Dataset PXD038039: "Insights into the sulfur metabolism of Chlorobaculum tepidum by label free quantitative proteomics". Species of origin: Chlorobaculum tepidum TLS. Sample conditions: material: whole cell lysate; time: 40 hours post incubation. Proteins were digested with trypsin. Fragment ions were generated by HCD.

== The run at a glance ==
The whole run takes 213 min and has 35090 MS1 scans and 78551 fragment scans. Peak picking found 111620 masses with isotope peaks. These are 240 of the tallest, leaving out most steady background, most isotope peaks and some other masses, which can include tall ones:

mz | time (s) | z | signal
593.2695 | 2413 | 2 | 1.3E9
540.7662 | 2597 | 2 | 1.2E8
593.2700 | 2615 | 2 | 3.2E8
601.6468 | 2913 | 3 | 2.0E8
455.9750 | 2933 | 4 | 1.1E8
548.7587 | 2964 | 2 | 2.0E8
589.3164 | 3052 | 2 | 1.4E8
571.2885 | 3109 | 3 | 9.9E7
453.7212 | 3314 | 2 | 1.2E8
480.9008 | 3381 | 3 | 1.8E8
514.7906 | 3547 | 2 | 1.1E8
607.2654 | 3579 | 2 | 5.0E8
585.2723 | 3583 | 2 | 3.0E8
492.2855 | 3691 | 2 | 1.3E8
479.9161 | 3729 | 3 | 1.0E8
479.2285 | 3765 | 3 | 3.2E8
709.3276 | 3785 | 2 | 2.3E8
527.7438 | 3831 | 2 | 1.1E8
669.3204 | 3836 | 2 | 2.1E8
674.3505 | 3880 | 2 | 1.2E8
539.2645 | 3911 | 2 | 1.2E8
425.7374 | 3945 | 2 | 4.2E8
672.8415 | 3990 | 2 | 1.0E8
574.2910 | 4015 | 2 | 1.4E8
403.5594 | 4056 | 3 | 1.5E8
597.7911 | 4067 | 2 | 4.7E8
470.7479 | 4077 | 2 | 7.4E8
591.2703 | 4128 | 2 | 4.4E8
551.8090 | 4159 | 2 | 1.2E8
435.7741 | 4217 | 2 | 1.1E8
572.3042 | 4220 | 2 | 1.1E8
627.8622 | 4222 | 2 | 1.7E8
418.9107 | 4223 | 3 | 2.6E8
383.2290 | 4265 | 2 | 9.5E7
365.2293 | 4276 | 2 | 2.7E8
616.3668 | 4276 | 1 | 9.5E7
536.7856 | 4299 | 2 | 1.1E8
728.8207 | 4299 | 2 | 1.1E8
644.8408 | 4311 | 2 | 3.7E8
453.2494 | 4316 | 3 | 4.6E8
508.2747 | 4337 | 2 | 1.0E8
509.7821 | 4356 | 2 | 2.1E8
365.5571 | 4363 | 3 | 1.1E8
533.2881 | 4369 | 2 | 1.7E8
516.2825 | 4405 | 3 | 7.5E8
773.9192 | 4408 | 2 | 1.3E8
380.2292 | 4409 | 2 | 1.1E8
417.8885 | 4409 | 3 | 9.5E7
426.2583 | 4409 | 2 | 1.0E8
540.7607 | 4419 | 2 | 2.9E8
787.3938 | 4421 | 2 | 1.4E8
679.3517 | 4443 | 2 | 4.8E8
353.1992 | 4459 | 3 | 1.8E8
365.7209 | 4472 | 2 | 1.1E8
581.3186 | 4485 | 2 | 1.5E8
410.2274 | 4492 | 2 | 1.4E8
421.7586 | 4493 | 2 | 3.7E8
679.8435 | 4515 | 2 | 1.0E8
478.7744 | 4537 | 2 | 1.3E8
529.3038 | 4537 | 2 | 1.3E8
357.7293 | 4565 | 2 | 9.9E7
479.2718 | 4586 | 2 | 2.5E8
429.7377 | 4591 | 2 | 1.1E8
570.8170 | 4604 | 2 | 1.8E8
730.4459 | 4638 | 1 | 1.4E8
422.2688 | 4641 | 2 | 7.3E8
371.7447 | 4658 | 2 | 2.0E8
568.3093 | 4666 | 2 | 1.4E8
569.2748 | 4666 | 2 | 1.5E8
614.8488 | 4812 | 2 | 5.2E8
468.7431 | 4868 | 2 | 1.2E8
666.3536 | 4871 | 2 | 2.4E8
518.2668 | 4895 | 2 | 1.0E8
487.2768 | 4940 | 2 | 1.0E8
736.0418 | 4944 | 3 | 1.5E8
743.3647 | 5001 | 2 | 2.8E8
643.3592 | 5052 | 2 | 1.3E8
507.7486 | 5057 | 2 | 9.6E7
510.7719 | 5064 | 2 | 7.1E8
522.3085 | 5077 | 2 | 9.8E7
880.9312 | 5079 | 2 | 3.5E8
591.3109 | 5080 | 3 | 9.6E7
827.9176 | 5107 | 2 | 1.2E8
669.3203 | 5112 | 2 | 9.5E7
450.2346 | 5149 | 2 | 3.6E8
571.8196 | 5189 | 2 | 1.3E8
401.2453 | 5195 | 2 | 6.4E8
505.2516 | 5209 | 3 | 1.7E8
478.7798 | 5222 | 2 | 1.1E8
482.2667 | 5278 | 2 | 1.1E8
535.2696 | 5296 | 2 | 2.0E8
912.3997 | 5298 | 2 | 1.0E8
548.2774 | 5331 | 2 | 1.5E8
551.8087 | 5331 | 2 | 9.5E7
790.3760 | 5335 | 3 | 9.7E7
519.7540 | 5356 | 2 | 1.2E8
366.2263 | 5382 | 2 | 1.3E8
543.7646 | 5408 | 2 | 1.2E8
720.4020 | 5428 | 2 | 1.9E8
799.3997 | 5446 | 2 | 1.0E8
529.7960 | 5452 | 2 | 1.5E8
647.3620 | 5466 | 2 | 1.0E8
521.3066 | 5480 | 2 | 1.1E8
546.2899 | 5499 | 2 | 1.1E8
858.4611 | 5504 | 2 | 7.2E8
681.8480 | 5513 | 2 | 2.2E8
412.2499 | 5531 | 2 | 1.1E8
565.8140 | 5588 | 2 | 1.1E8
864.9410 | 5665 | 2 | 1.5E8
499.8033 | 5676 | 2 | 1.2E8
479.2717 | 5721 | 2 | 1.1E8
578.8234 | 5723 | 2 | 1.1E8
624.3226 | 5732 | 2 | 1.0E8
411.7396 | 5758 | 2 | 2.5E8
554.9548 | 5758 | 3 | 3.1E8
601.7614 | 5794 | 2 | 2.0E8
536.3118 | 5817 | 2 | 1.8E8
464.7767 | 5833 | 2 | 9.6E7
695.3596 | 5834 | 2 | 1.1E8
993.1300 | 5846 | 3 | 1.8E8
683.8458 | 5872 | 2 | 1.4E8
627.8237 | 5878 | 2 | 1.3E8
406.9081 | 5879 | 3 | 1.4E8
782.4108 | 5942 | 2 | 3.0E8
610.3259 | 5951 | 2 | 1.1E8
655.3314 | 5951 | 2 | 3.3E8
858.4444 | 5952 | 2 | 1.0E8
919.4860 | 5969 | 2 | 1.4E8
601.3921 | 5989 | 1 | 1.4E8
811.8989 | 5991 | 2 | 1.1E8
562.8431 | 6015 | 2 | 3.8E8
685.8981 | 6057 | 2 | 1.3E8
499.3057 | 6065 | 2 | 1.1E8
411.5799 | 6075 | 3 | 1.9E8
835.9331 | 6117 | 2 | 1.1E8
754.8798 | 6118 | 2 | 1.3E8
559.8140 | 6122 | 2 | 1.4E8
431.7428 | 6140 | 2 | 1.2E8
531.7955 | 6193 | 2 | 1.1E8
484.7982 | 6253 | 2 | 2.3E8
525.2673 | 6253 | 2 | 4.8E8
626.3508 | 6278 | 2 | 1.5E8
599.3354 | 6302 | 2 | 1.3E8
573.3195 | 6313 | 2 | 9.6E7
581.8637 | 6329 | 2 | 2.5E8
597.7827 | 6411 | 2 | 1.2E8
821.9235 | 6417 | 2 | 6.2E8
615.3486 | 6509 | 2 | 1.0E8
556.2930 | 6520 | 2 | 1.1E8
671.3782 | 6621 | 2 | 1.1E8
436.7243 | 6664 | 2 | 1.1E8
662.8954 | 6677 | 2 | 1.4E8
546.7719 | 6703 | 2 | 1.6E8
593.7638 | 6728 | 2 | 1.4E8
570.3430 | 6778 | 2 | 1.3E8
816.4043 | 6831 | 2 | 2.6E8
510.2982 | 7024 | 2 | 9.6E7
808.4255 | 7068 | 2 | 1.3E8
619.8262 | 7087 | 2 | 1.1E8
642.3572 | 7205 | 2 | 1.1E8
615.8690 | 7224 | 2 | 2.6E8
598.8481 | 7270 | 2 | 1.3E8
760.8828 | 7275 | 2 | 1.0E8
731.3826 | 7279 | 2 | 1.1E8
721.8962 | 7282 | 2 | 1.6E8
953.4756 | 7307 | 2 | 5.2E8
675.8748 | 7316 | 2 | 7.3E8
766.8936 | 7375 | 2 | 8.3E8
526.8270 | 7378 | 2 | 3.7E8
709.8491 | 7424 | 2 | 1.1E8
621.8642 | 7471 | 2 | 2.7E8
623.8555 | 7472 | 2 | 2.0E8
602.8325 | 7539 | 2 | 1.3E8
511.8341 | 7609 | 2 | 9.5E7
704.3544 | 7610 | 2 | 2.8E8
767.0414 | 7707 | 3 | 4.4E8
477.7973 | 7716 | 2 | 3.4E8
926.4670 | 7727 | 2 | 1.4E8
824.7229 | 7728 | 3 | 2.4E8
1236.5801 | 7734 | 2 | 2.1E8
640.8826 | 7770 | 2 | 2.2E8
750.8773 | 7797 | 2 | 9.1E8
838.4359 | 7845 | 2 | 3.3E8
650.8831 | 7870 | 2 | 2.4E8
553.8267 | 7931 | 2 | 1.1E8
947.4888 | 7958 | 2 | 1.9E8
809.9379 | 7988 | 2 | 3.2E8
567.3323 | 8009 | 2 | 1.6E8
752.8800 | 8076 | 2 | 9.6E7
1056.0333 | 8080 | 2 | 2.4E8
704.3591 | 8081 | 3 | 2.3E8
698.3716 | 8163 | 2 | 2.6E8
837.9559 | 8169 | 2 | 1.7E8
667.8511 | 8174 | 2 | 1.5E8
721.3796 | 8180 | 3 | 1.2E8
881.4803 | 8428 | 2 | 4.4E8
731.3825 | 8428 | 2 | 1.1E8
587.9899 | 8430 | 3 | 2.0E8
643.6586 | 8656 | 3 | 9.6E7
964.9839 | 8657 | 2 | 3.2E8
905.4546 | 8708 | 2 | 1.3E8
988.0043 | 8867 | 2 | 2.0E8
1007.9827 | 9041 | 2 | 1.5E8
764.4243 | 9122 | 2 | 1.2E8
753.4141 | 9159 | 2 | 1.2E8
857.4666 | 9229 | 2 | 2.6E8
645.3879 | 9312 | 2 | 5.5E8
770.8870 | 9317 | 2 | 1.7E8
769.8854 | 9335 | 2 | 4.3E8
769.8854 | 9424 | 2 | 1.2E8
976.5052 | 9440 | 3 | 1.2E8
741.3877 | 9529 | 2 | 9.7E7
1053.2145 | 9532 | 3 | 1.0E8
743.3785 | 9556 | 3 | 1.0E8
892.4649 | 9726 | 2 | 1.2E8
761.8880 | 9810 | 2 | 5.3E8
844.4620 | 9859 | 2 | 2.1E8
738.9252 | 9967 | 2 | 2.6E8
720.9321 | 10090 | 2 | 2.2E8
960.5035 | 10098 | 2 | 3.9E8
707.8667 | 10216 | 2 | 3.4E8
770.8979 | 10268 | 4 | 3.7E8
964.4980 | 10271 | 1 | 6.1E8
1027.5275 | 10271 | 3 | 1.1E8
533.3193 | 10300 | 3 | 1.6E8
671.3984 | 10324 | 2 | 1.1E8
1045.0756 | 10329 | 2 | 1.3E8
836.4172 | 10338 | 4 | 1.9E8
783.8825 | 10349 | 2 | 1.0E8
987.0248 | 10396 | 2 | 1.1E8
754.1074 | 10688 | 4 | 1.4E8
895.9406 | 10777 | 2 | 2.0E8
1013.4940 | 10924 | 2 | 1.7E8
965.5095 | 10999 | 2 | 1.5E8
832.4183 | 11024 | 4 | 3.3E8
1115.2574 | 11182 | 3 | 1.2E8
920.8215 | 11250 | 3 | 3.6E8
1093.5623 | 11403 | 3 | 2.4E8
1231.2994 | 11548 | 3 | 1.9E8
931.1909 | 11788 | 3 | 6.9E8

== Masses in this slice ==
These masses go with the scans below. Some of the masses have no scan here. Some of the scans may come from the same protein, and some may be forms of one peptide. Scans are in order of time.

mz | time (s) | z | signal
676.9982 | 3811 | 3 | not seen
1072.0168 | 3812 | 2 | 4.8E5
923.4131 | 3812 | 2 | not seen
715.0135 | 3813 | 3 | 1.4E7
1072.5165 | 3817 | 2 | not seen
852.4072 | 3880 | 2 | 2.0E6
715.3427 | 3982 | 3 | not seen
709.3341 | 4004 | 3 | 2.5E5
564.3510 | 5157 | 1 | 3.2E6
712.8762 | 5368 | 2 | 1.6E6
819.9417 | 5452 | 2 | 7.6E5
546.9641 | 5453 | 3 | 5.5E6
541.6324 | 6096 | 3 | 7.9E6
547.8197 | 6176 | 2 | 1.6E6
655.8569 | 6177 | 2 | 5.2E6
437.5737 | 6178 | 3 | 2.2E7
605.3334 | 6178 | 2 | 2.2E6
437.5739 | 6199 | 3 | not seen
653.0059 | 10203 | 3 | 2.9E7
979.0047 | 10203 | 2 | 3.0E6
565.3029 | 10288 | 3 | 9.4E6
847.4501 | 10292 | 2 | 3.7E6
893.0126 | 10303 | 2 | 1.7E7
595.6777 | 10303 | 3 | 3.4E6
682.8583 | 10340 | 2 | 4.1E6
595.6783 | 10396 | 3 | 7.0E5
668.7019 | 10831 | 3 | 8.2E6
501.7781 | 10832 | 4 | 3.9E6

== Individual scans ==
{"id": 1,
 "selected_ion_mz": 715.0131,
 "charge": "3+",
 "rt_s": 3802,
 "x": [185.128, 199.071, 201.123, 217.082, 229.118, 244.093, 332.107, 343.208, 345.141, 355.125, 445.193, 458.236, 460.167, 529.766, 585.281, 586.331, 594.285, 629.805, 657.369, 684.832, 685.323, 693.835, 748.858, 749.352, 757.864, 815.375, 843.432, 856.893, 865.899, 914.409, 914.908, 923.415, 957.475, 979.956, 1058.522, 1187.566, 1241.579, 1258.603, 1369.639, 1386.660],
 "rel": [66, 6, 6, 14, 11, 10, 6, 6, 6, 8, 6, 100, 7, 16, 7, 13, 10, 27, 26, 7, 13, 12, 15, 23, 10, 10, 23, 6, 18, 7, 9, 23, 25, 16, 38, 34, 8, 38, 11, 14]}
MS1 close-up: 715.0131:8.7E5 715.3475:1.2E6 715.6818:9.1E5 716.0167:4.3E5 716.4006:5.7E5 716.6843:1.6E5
Sequence: ALLDTDQQAETNGEAKPARD
Estimated confidence: secure
Protein: Polyribonucleotide nucleotidyltransferase (pnp, Q8KBY3)
Identified fragments: 458.236 [y4+] | 586.331 [y5+] | 657.369 [y6+] | 843.432 [y8+] | 957.475 [y9+] | 1058.522 [y10+] | 529.766 [y10++] | 1187.566 [y11+] | 594.285 [y11++] | 1258.603 [y12+] | 629.805 [y12++] | 1386.660 [y13+] | 693.835 [y13++] | 757.864 [y14++] | 815.375 [y15++] | 865.899 [y16++] | 923.415 [y17++] | 979.956 [y18++] | 185.128 [b2+] | 585.281 [y11-H2O++] | 1241.579 [y12-NH3+] | 1369.639 [y13-NH3+] | 684.832 [y13-H2O++] | 685.323 [y13-NH3++] | 748.858 [y14-H2O++] | 749.352 [y14-NH3++] | 856.893 [y16-H2O++] | 914.409 [y17-H2O++] | 914.908 [y17-NH3++] | 199.071 [internal DT-H2O] | 201.123 [internal LD-CO] | 217.082 [internal DT] | 229.118 [internal LD] | 244.093 [internal DQ] | 332.107 [internal DTD] | 345.141 [internal TDQ] | 445.193 [internal LDTD] | 460.167 [internal DTDQ]

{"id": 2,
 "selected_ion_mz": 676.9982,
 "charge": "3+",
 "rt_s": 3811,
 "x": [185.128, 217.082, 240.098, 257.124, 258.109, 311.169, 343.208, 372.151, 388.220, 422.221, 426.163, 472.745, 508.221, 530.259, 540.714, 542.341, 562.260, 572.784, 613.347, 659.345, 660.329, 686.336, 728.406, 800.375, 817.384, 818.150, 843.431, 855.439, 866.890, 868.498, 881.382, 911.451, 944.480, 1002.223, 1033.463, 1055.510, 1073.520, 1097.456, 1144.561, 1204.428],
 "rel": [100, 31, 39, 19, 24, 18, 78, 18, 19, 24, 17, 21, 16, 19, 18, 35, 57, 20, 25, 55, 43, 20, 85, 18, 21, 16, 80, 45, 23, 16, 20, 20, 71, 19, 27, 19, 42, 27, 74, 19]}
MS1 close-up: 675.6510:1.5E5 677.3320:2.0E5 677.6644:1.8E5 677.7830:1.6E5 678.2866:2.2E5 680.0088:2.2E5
Compared with scan 1, this peptide measures about 114.04 Da lighter. The peaks in common include that scan's b2+. Shifted by that mass, divided by the ion's charge: that scan's y9+ to 843.431 (y8+ here), y10+ to 944.480 (y9+ here), y10++ to 472.745 (y9++ here), y11+ to 1073.520 (y10+ here), y12+ to 1144.561 (y11+ here).
Sequence: ALLDTDQQAETN[+0.9840]GEAKPAR
Estimated confidence: probable
Protein: Polyribonucleotide nucleotidyltransferase (pnp, Q8KBY3)
Identified fragments: 343.208 [y3+] | 542.341 [y5+] | 728.406 [y7+] | 843.431 [y8+] | 422.221 [y8++] | 944.480 [y9+] | 472.745 [y9++] | 1073.520 [y10+] | 1144.561 [y11+] | 572.784 [y11++] | 185.128 [b2+] | 1055.510 [y10-H2O+] | 800.375 [y15-NH3++] | 217.082 [internal DT] | 240.098 [internal GEA-H2O] | 257.124 [internal QQ] | 258.109 [internal GEA] | 372.151 [internal DQQ]

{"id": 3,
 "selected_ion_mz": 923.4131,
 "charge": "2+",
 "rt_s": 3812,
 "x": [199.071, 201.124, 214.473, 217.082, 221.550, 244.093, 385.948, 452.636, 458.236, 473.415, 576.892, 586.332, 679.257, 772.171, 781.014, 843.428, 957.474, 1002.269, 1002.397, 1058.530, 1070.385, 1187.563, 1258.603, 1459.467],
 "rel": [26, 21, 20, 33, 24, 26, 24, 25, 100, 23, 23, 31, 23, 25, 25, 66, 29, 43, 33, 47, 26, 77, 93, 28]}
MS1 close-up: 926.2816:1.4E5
Against scan 1, the neutral mass is about 297.21 Da lighter. Recurring here: scan 1's y4+, y5+, y8+, y9+, y10+, y11+ and y12+.
Sequence: DTDQQAETNGEAKPARD
Estimated confidence: secure
Protein: Polyribonucleotide nucleotidyltransferase (pnp, Q8KBY3)
Identified fragments: 458.236 [y4+] | 586.332 [y5+] | 843.428 [y8+] | 957.474 [y9+] | 1058.530 [y10+] | 1187.563 [y11+] | 1258.603 [y12+] | 217.082 [b2+] | 199.071 [b2-H2O+] | 244.093 [internal DQ]

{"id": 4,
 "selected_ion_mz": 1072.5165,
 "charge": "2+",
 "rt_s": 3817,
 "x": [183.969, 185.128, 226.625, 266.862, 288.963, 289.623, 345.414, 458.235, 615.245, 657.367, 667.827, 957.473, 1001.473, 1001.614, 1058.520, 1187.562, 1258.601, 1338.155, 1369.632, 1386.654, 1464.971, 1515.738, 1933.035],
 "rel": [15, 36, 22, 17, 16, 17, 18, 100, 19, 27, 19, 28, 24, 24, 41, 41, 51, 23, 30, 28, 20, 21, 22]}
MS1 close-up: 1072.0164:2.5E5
Sequence: ALLDTDQQAETNGEAKPARD with an M+1 precursor
Estimated confidence: probable
Protein: Polyribonucleotide nucleotidyltransferase (pnp, Q8KBY3)
Identified fragments: 458.235 [y4+] | 657.367 [y6+] | 957.473 [y9+] | 1058.520 [y10+] | 1187.562 [y11+] | 1258.601 [y12+] | 1386.654 [y13+] | 185.128 [b2+] | 1369.632 [y13-NH3+]

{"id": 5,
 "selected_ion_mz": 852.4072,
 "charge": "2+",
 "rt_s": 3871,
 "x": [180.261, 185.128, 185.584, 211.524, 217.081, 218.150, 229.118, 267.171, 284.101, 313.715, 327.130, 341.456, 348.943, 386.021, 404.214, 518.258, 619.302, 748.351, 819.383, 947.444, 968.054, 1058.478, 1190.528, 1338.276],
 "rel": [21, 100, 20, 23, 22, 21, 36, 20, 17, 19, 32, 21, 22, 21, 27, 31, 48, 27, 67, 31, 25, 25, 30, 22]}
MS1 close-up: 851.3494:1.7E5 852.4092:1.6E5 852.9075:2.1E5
Against scan 1, the neutral mass is about 439.22 Da lighter. Recurring here: that scan's b2+. Shifted by that mass: that scan's y6+ to 218.150 (y2+ here), y8+ to 404.214 (y4+ here), y9+ to 518.258 (y5+ here), y10+ to 619.302 (y6+ here), y11+ to 748.351 (y7+ here).
Sequence: ALLDTDQQAETNGEAK
Estimated confidence: secure
Protein: Polyribonucleotide nucleotidyltransferase (pnp, Q8KBY3)
Identified fragments: 218.150 [y2+] | 404.214 [y4+] | 518.258 [y5+] | 619.302 [y6+] | 748.351 [y7+] | 819.383 [y8+] | 947.444 [y9+] | 1190.528 [y11+] | 185.128 [b2+] | 1058.478 [y10-NH3+] | 217.081 [internal DT] | 229.118 [internal LD]

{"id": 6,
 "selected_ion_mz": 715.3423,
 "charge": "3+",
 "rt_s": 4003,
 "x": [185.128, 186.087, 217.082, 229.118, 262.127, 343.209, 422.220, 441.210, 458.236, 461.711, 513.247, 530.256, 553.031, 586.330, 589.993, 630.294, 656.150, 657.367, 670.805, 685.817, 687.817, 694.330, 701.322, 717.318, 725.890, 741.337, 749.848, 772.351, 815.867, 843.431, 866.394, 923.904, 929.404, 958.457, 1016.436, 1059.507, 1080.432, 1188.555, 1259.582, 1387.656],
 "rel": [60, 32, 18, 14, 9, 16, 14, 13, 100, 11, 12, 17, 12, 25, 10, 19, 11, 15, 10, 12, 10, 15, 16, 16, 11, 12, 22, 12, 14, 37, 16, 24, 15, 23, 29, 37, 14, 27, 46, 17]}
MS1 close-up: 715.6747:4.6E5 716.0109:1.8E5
Relative to scan 1, this peptide measures about 0.99 Da heavier. The peaks in common include that scan's b2+, y4+, y5+, y6+ and y8+. Moved by the same mass, divided by the ion's charge: scan 1's y9+ to 958.457, y10+ to 1059.507, y10++ to 530.256, y11+ to 1188.555, y12+ to 1259.582.
Sequence: ALLDTDQQAETN[+0.9840]GEAKPARD
Estimated confidence: secure
Protein: Polyribonucleotide nucleotidyltransferase (pnp, Q8KBY3)
Identified fragments: 458.236 [y4+] | 586.330 [y5+] | 657.367 [y6+] | 843.431 [y8+] | 422.220 [y8++] | 958.457 [y9+] | 1059.507 [y10+] | 530.256 [y10++] | 1188.555 [y11+] | 1259.582 [y12+] | 630.294 [y12++] | 1387.656 [y13+] | 694.330 [y13++] | 815.867 [y15++] | 866.394 [y16++] | 923.904 [y17++] | 185.128 [b2+] | 441.210 [y4-NH3+] | 685.817 [y13-NH3++] | 749.848 [y14-NH3++] | 217.082 [internal DT] | 229.118 [internal LD]

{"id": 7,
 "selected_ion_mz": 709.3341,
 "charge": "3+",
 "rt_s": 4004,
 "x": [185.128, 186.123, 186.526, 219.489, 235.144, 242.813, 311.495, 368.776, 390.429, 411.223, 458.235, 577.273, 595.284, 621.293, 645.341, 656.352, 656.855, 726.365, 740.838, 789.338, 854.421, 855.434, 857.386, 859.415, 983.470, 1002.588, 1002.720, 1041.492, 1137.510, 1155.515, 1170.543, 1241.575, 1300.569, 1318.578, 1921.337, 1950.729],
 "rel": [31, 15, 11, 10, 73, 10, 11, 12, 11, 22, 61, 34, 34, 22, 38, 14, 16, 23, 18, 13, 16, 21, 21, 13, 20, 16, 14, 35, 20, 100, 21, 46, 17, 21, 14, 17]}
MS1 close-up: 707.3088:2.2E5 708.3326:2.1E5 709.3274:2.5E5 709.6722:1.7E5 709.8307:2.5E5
Sequence: ALLDTDQQAETN[-17.0265]GEAKPARD
Estimated confidence: outside chance
Protein: Polyribonucleotide nucleotidyltransferase (pnp, Q8KBY3), if the peptide is right
Identified fragments: 458.235 [y4+] | 1041.492 [y10+] | 1170.543 [y11+] | 1241.575 [y12+] | 621.293 [y12++] | 857.386 [y16++] | 185.128 [b2+] | 740.838 [y14-NH3++]

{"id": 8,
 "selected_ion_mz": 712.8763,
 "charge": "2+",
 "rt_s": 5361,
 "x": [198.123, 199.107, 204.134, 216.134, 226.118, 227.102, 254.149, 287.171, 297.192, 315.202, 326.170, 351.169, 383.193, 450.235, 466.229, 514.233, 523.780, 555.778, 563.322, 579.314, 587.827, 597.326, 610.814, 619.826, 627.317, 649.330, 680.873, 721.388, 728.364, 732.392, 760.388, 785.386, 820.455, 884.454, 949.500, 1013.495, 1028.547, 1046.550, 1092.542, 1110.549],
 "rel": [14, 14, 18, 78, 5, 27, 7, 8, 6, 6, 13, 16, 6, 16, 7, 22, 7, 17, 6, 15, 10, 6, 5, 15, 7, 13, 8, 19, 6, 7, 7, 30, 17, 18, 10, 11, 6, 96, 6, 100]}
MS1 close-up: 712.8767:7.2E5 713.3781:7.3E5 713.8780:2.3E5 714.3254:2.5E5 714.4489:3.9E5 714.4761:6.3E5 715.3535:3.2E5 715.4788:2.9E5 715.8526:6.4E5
Sequence: VSKPEVGTIYM[+15.9949]GK
Estimated confidence: secure
Protein: Polyribonucleotide nucleotidyltransferase (pnp, Q8KBY3)
Identified fragments: 204.134 [y2+] | 351.169 [y3+] | 514.233 [y4+] | 627.317 [y5+] | 728.364 [y6+] | 785.386 [y7+] | 884.454 [y8+] | 1013.495 [y9+] | 1110.549 [y10+] | 555.778 [y10++] | 619.826 [y11++] | 315.202 [b3+] | 287.171 [y3-CH4SO+] | 450.235 [y4-CH4SO+] | 563.322 [y5-CH4SO+] | 721.388 [y7-CH4SO+] | 820.455 [y8-CH4SO+] | 949.500 [y9-CH4SO+] | 1046.550 [y10-CH4SO+] | 1092.542 [y10-H2O+] | 523.780 [y10-CH4SO++] | 587.827 [y11-CH4SO++] | 610.814 [y11-H2O++] | 297.192 [b3-H2O+] | 680.873 [parent-CH4SO++] | 198.123 [internal SK-H2O] | 199.107 [internal PE-CO] | 216.134 [internal SK] | 227.102 [internal PE] | 326.170 [internal PEV] | 383.193 [internal PEVG] | 597.326 [internal PEVGTI]

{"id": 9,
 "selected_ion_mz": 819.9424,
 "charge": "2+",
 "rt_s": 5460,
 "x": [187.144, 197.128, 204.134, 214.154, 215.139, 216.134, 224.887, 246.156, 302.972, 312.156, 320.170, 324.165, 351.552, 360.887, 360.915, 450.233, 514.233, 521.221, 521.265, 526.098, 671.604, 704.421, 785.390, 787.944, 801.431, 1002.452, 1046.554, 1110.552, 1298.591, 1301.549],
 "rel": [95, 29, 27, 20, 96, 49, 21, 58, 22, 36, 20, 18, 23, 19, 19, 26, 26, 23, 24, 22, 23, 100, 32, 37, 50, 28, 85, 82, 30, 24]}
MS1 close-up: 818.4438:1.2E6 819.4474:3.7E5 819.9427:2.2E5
Compared with scan 8, this peptide measures about 214.13 Da heavier. Recurring here: that scan's y2+, y4+, y7+ and y10+.
Sequence: TLVSKPEVGTIYM[+15.9949]GK
Estimated confidence: probable
Protein: Polyribonucleotide nucleotidyltransferase (pnp, Q8KBY3)
Identified fragments: 204.134 [y2+] | 514.233 [y4+] | 785.390 [y7+] | 1110.552 [y10+] | 215.139 [b2+] | 450.233 [y4-CH4SO+] | 1046.554 [y10-CH4SO+] | 197.128 [b2-H2O+] | 187.144 [a2+] | 787.944 [parent-CH4SO++]

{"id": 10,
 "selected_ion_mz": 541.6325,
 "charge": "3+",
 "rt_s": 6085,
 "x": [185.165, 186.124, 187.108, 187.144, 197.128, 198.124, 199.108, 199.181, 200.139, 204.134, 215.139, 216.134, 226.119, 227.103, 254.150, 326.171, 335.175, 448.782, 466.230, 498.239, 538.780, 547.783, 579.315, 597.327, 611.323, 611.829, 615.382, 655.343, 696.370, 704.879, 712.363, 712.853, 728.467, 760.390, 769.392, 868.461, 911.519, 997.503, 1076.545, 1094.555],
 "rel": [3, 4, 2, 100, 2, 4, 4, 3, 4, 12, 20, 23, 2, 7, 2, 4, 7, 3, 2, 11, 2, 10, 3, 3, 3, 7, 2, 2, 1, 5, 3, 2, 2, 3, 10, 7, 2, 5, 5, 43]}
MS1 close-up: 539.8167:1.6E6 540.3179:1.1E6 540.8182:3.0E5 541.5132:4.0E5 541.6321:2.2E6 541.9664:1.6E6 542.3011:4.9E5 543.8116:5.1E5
Against scan 9, this peptide measures about 15.99 Da lighter. The peaks in common include scan 9's b2+ and y2+. Shifted by that mass: that scan's y4+ to 498.239, y7+ to 769.392, y10+ to 1094.555.
Sequence: TLVSKPEVGTIYMGK
Estimated confidence: secure
Protein: Polyribonucleotide nucleotidyltransferase (pnp, Q8KBY3)
Identified fragments: 204.134 [y2+] | 335.175 [y3+] | 498.239 [y4+] | 611.323 [y5+] | 712.363 [y6+] | 769.392 [y7+] | 868.461 [y8+] | 997.503 [y9+] | 1094.555 [y10+] | 547.783 [y10++] | 611.829 [y11++] | 655.343 [y12++] | 704.879 [y13++] | 215.139 [b2+] | 911.519 [b9+] | 186.124 [y2-H2O+] | 187.108 [y2-NH3+] | 1076.545 [y10-H2O+] | 538.780 [y10-H2O++] | 696.370 [y13-NH3++] | 197.128 [b2-H2O+] | 187.144 [a2+] | 198.124 [internal SK-H2O] | 199.108 [internal PE-CO] | 216.134 [internal SK] | 227.103 [internal PE] | 326.171 [internal PEV] | 597.327 [internal PEVGTI]

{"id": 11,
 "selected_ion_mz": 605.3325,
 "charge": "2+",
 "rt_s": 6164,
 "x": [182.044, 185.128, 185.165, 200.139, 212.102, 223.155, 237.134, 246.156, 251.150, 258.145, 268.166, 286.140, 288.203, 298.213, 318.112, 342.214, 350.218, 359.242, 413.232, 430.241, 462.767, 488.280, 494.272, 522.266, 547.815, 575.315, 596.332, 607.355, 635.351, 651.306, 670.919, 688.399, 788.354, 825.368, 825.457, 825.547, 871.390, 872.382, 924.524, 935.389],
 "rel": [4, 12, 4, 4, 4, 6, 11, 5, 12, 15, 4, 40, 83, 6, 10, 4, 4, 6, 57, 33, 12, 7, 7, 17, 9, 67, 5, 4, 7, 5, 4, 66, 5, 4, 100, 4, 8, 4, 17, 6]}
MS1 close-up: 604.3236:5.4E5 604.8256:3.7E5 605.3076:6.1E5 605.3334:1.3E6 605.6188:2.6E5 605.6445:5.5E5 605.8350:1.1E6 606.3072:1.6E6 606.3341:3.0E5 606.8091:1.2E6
Sequence: DGLVHISEIAR
Estimated confidence: secure
Protein: Polyribonucleotide nucleotidyltransferase (pnp, Q8KBY3)
Identified fragments: 246.156 [y2+] | 359.242 [y3+] | 488.280 [y4+] | 575.315 [y5+] | 688.399 [y6+] | 825.457 [y7+] | 413.232 [y7++] | 924.524 [y8+] | 462.767 [y8++] | 547.815 [y10++] | 286.140 [b3+] | 522.266 [b5+] | 635.351 [b6+] | 342.214 [y3-NH3+] | 258.145 [a3+] | 494.272 [a5+] | 607.355 [a6+] | 596.332 [parent-H2O++] | 185.128 [internal IA] | 223.155 [internal HI-CO] | 237.134 [internal VH] | 251.150 [internal HI] | 350.218 [internal LVH]

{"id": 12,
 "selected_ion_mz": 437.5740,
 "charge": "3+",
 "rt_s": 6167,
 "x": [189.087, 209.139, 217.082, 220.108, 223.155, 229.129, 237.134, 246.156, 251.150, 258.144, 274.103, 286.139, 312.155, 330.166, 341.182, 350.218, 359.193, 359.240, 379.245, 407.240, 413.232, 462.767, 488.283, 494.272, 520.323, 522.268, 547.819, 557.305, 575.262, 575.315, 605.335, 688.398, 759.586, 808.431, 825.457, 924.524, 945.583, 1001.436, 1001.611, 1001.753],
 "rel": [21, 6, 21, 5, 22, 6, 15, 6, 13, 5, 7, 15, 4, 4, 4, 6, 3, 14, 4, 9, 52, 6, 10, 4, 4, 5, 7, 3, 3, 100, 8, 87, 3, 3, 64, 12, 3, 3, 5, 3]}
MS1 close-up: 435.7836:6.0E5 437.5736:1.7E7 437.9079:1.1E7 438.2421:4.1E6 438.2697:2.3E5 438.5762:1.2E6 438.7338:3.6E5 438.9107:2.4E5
Against scan 11, the neutral mass is about 101.05 Da heavier. The two peak together, so the shorter may have broken off the longer in the ion source. Recurring here: scan 11's y4+, y5+, y6+, y7+, y7++, y8+, y8++ and y10++.
Sequence: TDGLVHISEIAR
Estimated confidence: secure
Protein: Polyribonucleotide nucleotidyltransferase (pnp, Q8KBY3)
Identified fragments: 246.156 [y2+] | 359.240 [y3+] | 488.283 [y4+] | 575.315 [y5+] | 688.398 [y6+] | 825.457 [y7+] | 413.232 [y7++] | 924.524 [y8+] | 462.767 [y8++] | 547.819 [y10++] | 605.335 [y11++] | 217.082 [b2+] | 274.103 [b3+] | 229.129 [y2-NH3+] | 557.305 [y5-H2O+] | 808.431 [y7-NH3+] | 189.087 [a2+] | 209.139 [internal VH-CO] | 223.155 [internal HI-CO] | 237.134 [internal VH] | 251.150 [internal HI] | 286.139 [internal DGL] | 312.155 [internal ISE-H2O] | 330.166 [internal ISE] | 350.218 [internal LVH] | 407.240 [internal GLVH]

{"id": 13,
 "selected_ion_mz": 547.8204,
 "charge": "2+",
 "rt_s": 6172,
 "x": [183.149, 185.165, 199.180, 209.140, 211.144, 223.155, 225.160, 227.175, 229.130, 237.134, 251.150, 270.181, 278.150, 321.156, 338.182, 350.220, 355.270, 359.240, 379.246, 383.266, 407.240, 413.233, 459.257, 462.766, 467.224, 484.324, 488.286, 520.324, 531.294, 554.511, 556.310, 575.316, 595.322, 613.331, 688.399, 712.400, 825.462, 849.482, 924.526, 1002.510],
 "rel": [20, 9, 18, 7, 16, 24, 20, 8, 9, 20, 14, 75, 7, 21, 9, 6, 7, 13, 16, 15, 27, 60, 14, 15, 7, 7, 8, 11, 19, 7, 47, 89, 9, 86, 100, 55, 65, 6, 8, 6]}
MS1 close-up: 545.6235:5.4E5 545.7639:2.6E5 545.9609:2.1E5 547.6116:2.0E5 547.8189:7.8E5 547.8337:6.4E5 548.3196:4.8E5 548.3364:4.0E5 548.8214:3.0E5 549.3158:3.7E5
Relative to scan 11, the neutral mass is about 115.02 Da lighter. The two peak together, so the shorter may have broken off the longer in the ion source. Shared peaks include that scan's y3+, y4+, y5+, y6+, y7+, y7++, y8+ and y8++. Shifted by that mass: scan 11's b5+ to 407.240 (b4+ here), b6+ to 520.324 (b5+ here).
Sequence: GLVHISEIAR
Estimated confidence: secure
Protein: Polyribonucleotide nucleotidyltransferase (pnp, Q8KBY3)
Identified fragments: 359.240 [y3+] | 488.286 [y4+] | 575.316 [y5+] | 688.399 [y6+] | 825.462 [y7+] | 413.233 [y7++] | 924.526 [y8+] | 462.766 [y8++] | 270.181 [b3+] | 407.240 [b4+] | 520.324 [b5+] | 849.482 [b8+] | 229.130 [y2-NH3+] | 379.246 [a4+] | 209.140 [internal VH-CO] | 223.155 [internal HI-CO] | 237.134 [internal VH] | 251.150 [internal HI] | 338.182 [internal HIS] | 350.220 [internal LVH] | 467.224 [internal HISE]

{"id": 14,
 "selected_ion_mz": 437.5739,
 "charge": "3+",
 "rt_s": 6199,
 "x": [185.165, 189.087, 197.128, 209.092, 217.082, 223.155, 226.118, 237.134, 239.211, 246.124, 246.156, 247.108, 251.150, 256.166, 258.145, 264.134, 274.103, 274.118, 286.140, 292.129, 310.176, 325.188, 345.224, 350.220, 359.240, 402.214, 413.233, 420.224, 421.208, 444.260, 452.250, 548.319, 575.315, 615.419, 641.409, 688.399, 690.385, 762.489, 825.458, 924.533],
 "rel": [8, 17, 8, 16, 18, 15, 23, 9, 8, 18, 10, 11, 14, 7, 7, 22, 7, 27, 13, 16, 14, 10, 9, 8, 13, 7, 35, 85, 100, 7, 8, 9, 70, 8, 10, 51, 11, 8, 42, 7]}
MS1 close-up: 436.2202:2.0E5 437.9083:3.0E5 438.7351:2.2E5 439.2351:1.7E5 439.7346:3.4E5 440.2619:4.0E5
The same precursor as scan 12. The peaks in common include scan 12's b3+, y2+, y3+, y5+, y6+, y7+, y7++ and y8+.
Sequence: TDGLVHISEIAR
Estimated confidence: secure
Protein: Polyribonucleotide nucleotidyltransferase (pnp, Q8KBY3)
Identified fragments: 246.156 [y2+] | 359.240 [y3+] | 575.315 [y5+] | 688.399 [y6+] | 825.458 [y7+] | 413.233 [y7++] | 924.533 [y8+] | 217.082 [b2+] | 274.103 [b3+] | 189.087 [a2+] | 286.140 [internal DGL] | 350.220 [internal LVH]

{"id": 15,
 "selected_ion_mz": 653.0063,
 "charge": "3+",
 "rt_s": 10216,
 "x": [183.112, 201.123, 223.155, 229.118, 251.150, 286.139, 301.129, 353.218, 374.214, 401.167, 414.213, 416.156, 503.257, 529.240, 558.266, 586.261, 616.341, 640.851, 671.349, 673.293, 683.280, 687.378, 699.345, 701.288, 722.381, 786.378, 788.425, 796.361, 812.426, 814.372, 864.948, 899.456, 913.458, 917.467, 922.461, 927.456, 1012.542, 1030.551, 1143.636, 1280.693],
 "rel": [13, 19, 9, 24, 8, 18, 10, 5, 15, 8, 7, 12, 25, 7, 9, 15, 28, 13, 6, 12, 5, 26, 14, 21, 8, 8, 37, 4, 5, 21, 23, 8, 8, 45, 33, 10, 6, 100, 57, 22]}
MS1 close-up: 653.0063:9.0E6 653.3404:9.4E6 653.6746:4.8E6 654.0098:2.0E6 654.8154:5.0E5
Sequence: IDGLDYHILETALEQAR
Estimated confidence: secure
Protein: Polyribonucleotide nucleotidyltransferase (pnp, Q8KBY3)
Identified fragments: 374.214 [y3+] | 503.257 [y4+] | 616.341 [y5+] | 687.378 [y6+] | 788.425 [y7+] | 917.467 [y8+] | 1030.551 [y9+] | 1143.636 [y10+] | 1280.693 [y11+] | 640.851 [y11++] | 722.381 [y12++] | 864.948 [y15++] | 922.461 [y16++] | 229.118 [b2+] | 286.139 [b3+] | 814.372 [b7+] | 927.456 [b8+] | 899.456 [y8-H2O+] | 1012.542 [y9-H2O+] | 913.458 [y16-H2O++] | 796.361 [b7-H2O+] | 201.123 [a2+] | 786.378 [a7+] | 223.155 [internal HI-CO] | 251.150 [internal HI] | 301.129 [internal YH] | 401.167 [internal DGLD] | 414.213 [internal YHI] | 416.156 [internal DYH] | 529.240 [internal LDYH]

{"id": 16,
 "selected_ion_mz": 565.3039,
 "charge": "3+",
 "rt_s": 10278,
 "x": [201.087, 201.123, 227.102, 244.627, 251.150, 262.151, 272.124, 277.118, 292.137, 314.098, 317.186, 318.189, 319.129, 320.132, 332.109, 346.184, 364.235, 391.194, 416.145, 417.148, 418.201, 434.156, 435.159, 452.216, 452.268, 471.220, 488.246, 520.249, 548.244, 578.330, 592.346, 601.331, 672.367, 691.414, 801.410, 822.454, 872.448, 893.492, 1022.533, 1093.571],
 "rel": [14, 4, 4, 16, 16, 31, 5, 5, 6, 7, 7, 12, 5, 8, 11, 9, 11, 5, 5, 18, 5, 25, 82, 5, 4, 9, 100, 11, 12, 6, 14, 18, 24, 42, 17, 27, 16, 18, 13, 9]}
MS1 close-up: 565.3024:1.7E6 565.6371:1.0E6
Sequence: LHILDVMAEAIPESR
Estimated confidence: secure
Protein: Polyribonucleotide nucleotidyltransferase (pnp, Q8KBY3)
Identified fragments: 262.151 [y2+] | 391.194 [y3+] | 488.246 [y4+] | 244.627 [y4++] | 601.331 [y5+] | 672.367 [y6+] | 801.410 [y7+] | 872.448 [y8+] | 251.150 [b2+] | 364.235 [b3+] | 592.346 [b5+] | 691.414 [b6+] | 822.454 [b7+] | 893.492 [b8+] | 1022.533 [b9+] | 1093.571 [b10+] | 471.220 [y4-NH3+] | 201.087 [internal AE] | 227.102 [internal PE] | 272.124 [internal AEA]

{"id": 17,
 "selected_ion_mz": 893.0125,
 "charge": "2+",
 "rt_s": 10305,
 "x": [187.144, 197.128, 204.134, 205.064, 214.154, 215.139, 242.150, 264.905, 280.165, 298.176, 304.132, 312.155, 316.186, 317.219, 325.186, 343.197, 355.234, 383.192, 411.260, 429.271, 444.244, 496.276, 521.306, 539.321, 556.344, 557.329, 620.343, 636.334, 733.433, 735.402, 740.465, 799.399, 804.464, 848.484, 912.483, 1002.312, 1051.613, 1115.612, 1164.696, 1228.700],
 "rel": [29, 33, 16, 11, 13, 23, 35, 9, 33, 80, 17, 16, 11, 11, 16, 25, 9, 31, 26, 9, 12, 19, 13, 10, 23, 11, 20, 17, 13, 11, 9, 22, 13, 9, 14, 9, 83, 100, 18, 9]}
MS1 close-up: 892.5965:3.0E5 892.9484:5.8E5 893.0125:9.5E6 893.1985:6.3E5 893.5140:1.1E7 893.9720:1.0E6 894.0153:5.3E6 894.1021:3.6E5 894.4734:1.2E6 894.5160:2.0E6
Sequence: LTTIQIPVDAIGM[+15.9949]VIGK
Estimated confidence: secure
Protein: Polyribonucleotide nucleotidyltransferase (pnp, Q8KBY3)
Identified fragments: 204.134 [y2+] | 317.219 [y3+] | 620.343 [y6+] | 733.433 [y7+] | 804.464 [y8+] | 1115.612 [y11+] | 1228.700 [y12+] | 215.139 [b2+] | 316.186 [b3+] | 429.271 [b4+] | 557.329 [b5+] | 556.344 [y6-CH4SO+] | 740.465 [y8-CH4SO+] | 1051.613 [y11-CH4SO+] | 1164.696 [y12-CH4SO+] | 197.128 [b2-H2O+] | 298.176 [b3-H2O+] | 411.260 [b4-H2O+] | 539.321 [b5-H2O+] | 187.144 [a2+] | 205.064 [internal GM[+15.9949]] | 214.154 [internal IQ-CO] | 242.150 [internal IQ] | 304.132 [internal GM[+15.9949]V] | 312.155 [internal PVD] | 325.186 [internal TIQ-H2O] | 343.197 [internal TIQ] | 355.234 [internal IQI] | 383.192 [internal PVDA] | 444.244 [internal TTIQ] | 496.276 [internal PVDAI]

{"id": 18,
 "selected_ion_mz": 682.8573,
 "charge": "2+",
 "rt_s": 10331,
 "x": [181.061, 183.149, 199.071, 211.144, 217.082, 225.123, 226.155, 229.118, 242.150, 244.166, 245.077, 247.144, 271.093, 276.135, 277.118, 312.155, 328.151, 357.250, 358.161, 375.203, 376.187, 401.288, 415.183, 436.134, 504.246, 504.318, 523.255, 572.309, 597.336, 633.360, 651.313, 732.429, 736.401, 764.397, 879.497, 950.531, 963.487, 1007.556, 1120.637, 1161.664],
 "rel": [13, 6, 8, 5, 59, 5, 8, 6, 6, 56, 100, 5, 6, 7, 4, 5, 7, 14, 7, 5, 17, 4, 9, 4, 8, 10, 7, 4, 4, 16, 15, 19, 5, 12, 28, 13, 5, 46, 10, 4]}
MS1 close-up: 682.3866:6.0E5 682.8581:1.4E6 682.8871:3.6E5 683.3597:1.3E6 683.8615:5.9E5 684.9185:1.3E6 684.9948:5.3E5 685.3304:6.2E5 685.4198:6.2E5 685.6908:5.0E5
Sequence: DELGAFVEFLPK
Estimated confidence: secure
Protein: Polyribonucleotide nucleotidyltransferase (pnp, Q8KBY3)
Identified fragments: 244.166 [y2+] | 357.250 [y3+] | 504.318 [y4+] | 633.360 [y5+] | 732.429 [y6+] | 879.497 [y7+] | 950.531 [y8+] | 1007.556 [y9+] | 1120.637 [y10+] | 245.077 [b2+] | 358.161 [b3+] | 415.183 [b4+] | 226.155 [y2-H2O+] | 217.082 [a2+] | 183.149 [internal LP-CO] | 211.144 [internal LP] | 229.118 [internal VE] | 242.150 [internal LGA] | 247.144 [internal FV] | 276.135 [internal GAF] | 277.118 [internal EF] | 375.203 [internal GAFV] | 376.187 [internal FVE] | 523.255 [internal FVEF]

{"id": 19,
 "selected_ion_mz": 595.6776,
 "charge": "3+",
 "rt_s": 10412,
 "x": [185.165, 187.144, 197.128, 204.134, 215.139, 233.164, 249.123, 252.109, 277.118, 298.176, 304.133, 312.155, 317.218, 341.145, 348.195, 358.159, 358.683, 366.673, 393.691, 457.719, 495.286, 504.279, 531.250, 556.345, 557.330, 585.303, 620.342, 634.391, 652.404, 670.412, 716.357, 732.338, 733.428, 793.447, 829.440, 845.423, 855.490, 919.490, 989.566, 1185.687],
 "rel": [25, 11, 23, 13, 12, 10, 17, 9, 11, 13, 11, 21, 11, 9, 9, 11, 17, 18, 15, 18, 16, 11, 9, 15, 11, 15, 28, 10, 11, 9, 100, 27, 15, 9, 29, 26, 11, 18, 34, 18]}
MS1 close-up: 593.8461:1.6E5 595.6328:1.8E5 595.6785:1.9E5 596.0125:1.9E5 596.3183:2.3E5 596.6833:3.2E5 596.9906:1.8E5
Same neutral mass as scan 17, in a different charge state, but 2 min later. Shared peaks include scan 17's b2+, b5+, y2+, y3+, y6+ and y7+.
Sequence: LTTIQIPVDAIGM[+15.9949]VIGK
Estimated confidence: secure
Protein: Polyribonucleotide nucleotidyltransferase (pnp, Q8KBY3)
Identified fragments: 204.134 [y2+] | 317.218 [y3+] | 620.342 [y6+] | 733.428 [y7+] | 919.490 [y9+] | 215.139 [b2+] | 557.330 [b5+] | 670.412 [b6+] | 556.345 [y6-CH4SO+] | 855.490 [y9-CH4SO+] | 197.128 [b2-H2O+] | 298.176 [b3-H2O+] | 652.404 [b6-H2O+] | 187.144 [a2+] | 304.133 [internal GM[+15.9949]V] | 312.155 [internal PVD]

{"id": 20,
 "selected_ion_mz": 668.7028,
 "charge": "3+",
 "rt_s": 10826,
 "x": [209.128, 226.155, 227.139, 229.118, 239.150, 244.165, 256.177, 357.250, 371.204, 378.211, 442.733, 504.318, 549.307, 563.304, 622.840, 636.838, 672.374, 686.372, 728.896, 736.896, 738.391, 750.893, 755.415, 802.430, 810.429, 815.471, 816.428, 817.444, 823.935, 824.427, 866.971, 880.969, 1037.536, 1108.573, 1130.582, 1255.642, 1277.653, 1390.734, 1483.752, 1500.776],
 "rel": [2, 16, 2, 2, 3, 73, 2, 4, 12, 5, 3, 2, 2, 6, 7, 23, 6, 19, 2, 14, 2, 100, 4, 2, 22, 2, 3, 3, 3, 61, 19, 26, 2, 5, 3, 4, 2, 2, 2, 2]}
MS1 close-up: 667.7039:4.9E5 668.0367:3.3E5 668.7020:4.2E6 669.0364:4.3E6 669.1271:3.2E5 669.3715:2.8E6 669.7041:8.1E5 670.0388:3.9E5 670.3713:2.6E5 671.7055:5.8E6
Against scan 18, this peptide measures about 639.39 Da heavier. Shared peaks include that scan's y2+, y3+ and y4+.
Sequence: VRDIRDELGAFVEFLPK
Estimated confidence: secure
Protein: Polyribonucleotide nucleotidyltransferase (pnp, Q8KBY3)
Identified fragments: 244.165 [y2+] | 357.250 [y3+] | 504.318 [y4+] | 817.444 [y14++] | 256.177 [b2+] | 371.204 [b3+] | 755.415 [b6+] | 378.211 [b6++] | 442.733 [b7++] | 563.304 [b10++] | 636.838 [b11++] | 686.372 [b12++] | 1500.776 [b13+] | 750.893 [b13++] | 824.427 [b14++] | 880.969 [b15++] | 226.155 [y2-H2O+] | 227.139 [y2-NH3+] | 239.150 [b2-NH3+] | 738.391 [b6-NH3+] | 1037.536 [b9-NH3+] | 1108.573 [b10-NH3+] | 1255.642 [b11-NH3+] | 1483.752 [b13-NH3+] | 229.118 [internal DI]

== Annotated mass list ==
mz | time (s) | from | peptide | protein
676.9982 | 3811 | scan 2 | ALLDTDQQAETN[+0.9840]GEAKPAR | pnp
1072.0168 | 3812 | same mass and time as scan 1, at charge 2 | ALLDTDQQAETNGEAKPARD | pnp
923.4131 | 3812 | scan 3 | DTDQQAETNGEAKPARD | pnp
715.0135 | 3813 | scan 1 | ALLDTDQQAETNGEAKPARD | pnp
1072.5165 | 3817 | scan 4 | ALLDTDQQAETNGEAKPARD with an M+1 precursor | pnp
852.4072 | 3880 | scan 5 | ALLDTDQQAETNGEAK | pnp
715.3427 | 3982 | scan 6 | ALLDTDQQAETN[+0.9840]GEAKPARD | pnp
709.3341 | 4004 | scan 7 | ALLDTDQQAETN[-17.0265]GEAKPARD (only a guess) | pnp, if the peptide is right
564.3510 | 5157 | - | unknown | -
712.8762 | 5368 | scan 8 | VSKPEVGTIYM[+15.9949]GK | pnp
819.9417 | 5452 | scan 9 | TLVSKPEVGTIYM[+15.9949]GK | pnp
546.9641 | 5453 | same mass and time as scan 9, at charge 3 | TLVSKPEVGTIYM[+15.9949]GK | pnp
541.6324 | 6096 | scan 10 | TLVSKPEVGTIYMGK | pnp
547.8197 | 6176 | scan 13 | GLVHISEIAR | pnp
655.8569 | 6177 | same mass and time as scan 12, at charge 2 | TDGLVHISEIAR | pnp
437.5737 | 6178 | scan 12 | TDGLVHISEIAR | pnp
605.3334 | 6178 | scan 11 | DGLVHISEIAR | pnp
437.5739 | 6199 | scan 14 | TDGLVHISEIAR | pnp
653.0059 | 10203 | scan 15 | IDGLDYHILETALEQAR | pnp
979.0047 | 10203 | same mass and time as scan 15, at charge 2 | IDGLDYHILETALEQAR | pnp
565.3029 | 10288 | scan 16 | LHILDVMAEAIPESR | pnp
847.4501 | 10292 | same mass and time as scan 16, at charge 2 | LHILDVMAEAIPESR | pnp
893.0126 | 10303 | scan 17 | LTTIQIPVDAIGM[+15.9949]VIGK | pnp
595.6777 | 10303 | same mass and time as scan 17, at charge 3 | LTTIQIPVDAIGM[+15.9949]VIGK | pnp
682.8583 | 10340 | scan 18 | DELGAFVEFLPK | pnp
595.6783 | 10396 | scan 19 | LTTIQIPVDAIGM[+15.9949]VIGK | pnp
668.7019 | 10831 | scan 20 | VRDIRDELGAFVEFLPK | pnp
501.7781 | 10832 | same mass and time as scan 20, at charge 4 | VRDIRDELGAFVEFLPK | pnp

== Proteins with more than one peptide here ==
- Scans 1, 2, 3, 4, 5, 6, 8, 9, 10, 11, 12, 13, 14, 15, 16, 17, 18, 19 and 20: 14 peptides of Polyribonucleotide nucleotidyltransferase (pnp, Q8KBY3). These scans cover residues 528-544, 548-562, 572-588, 631-674 and 714-733 of its 733 residues. Scan 7 may belong here too.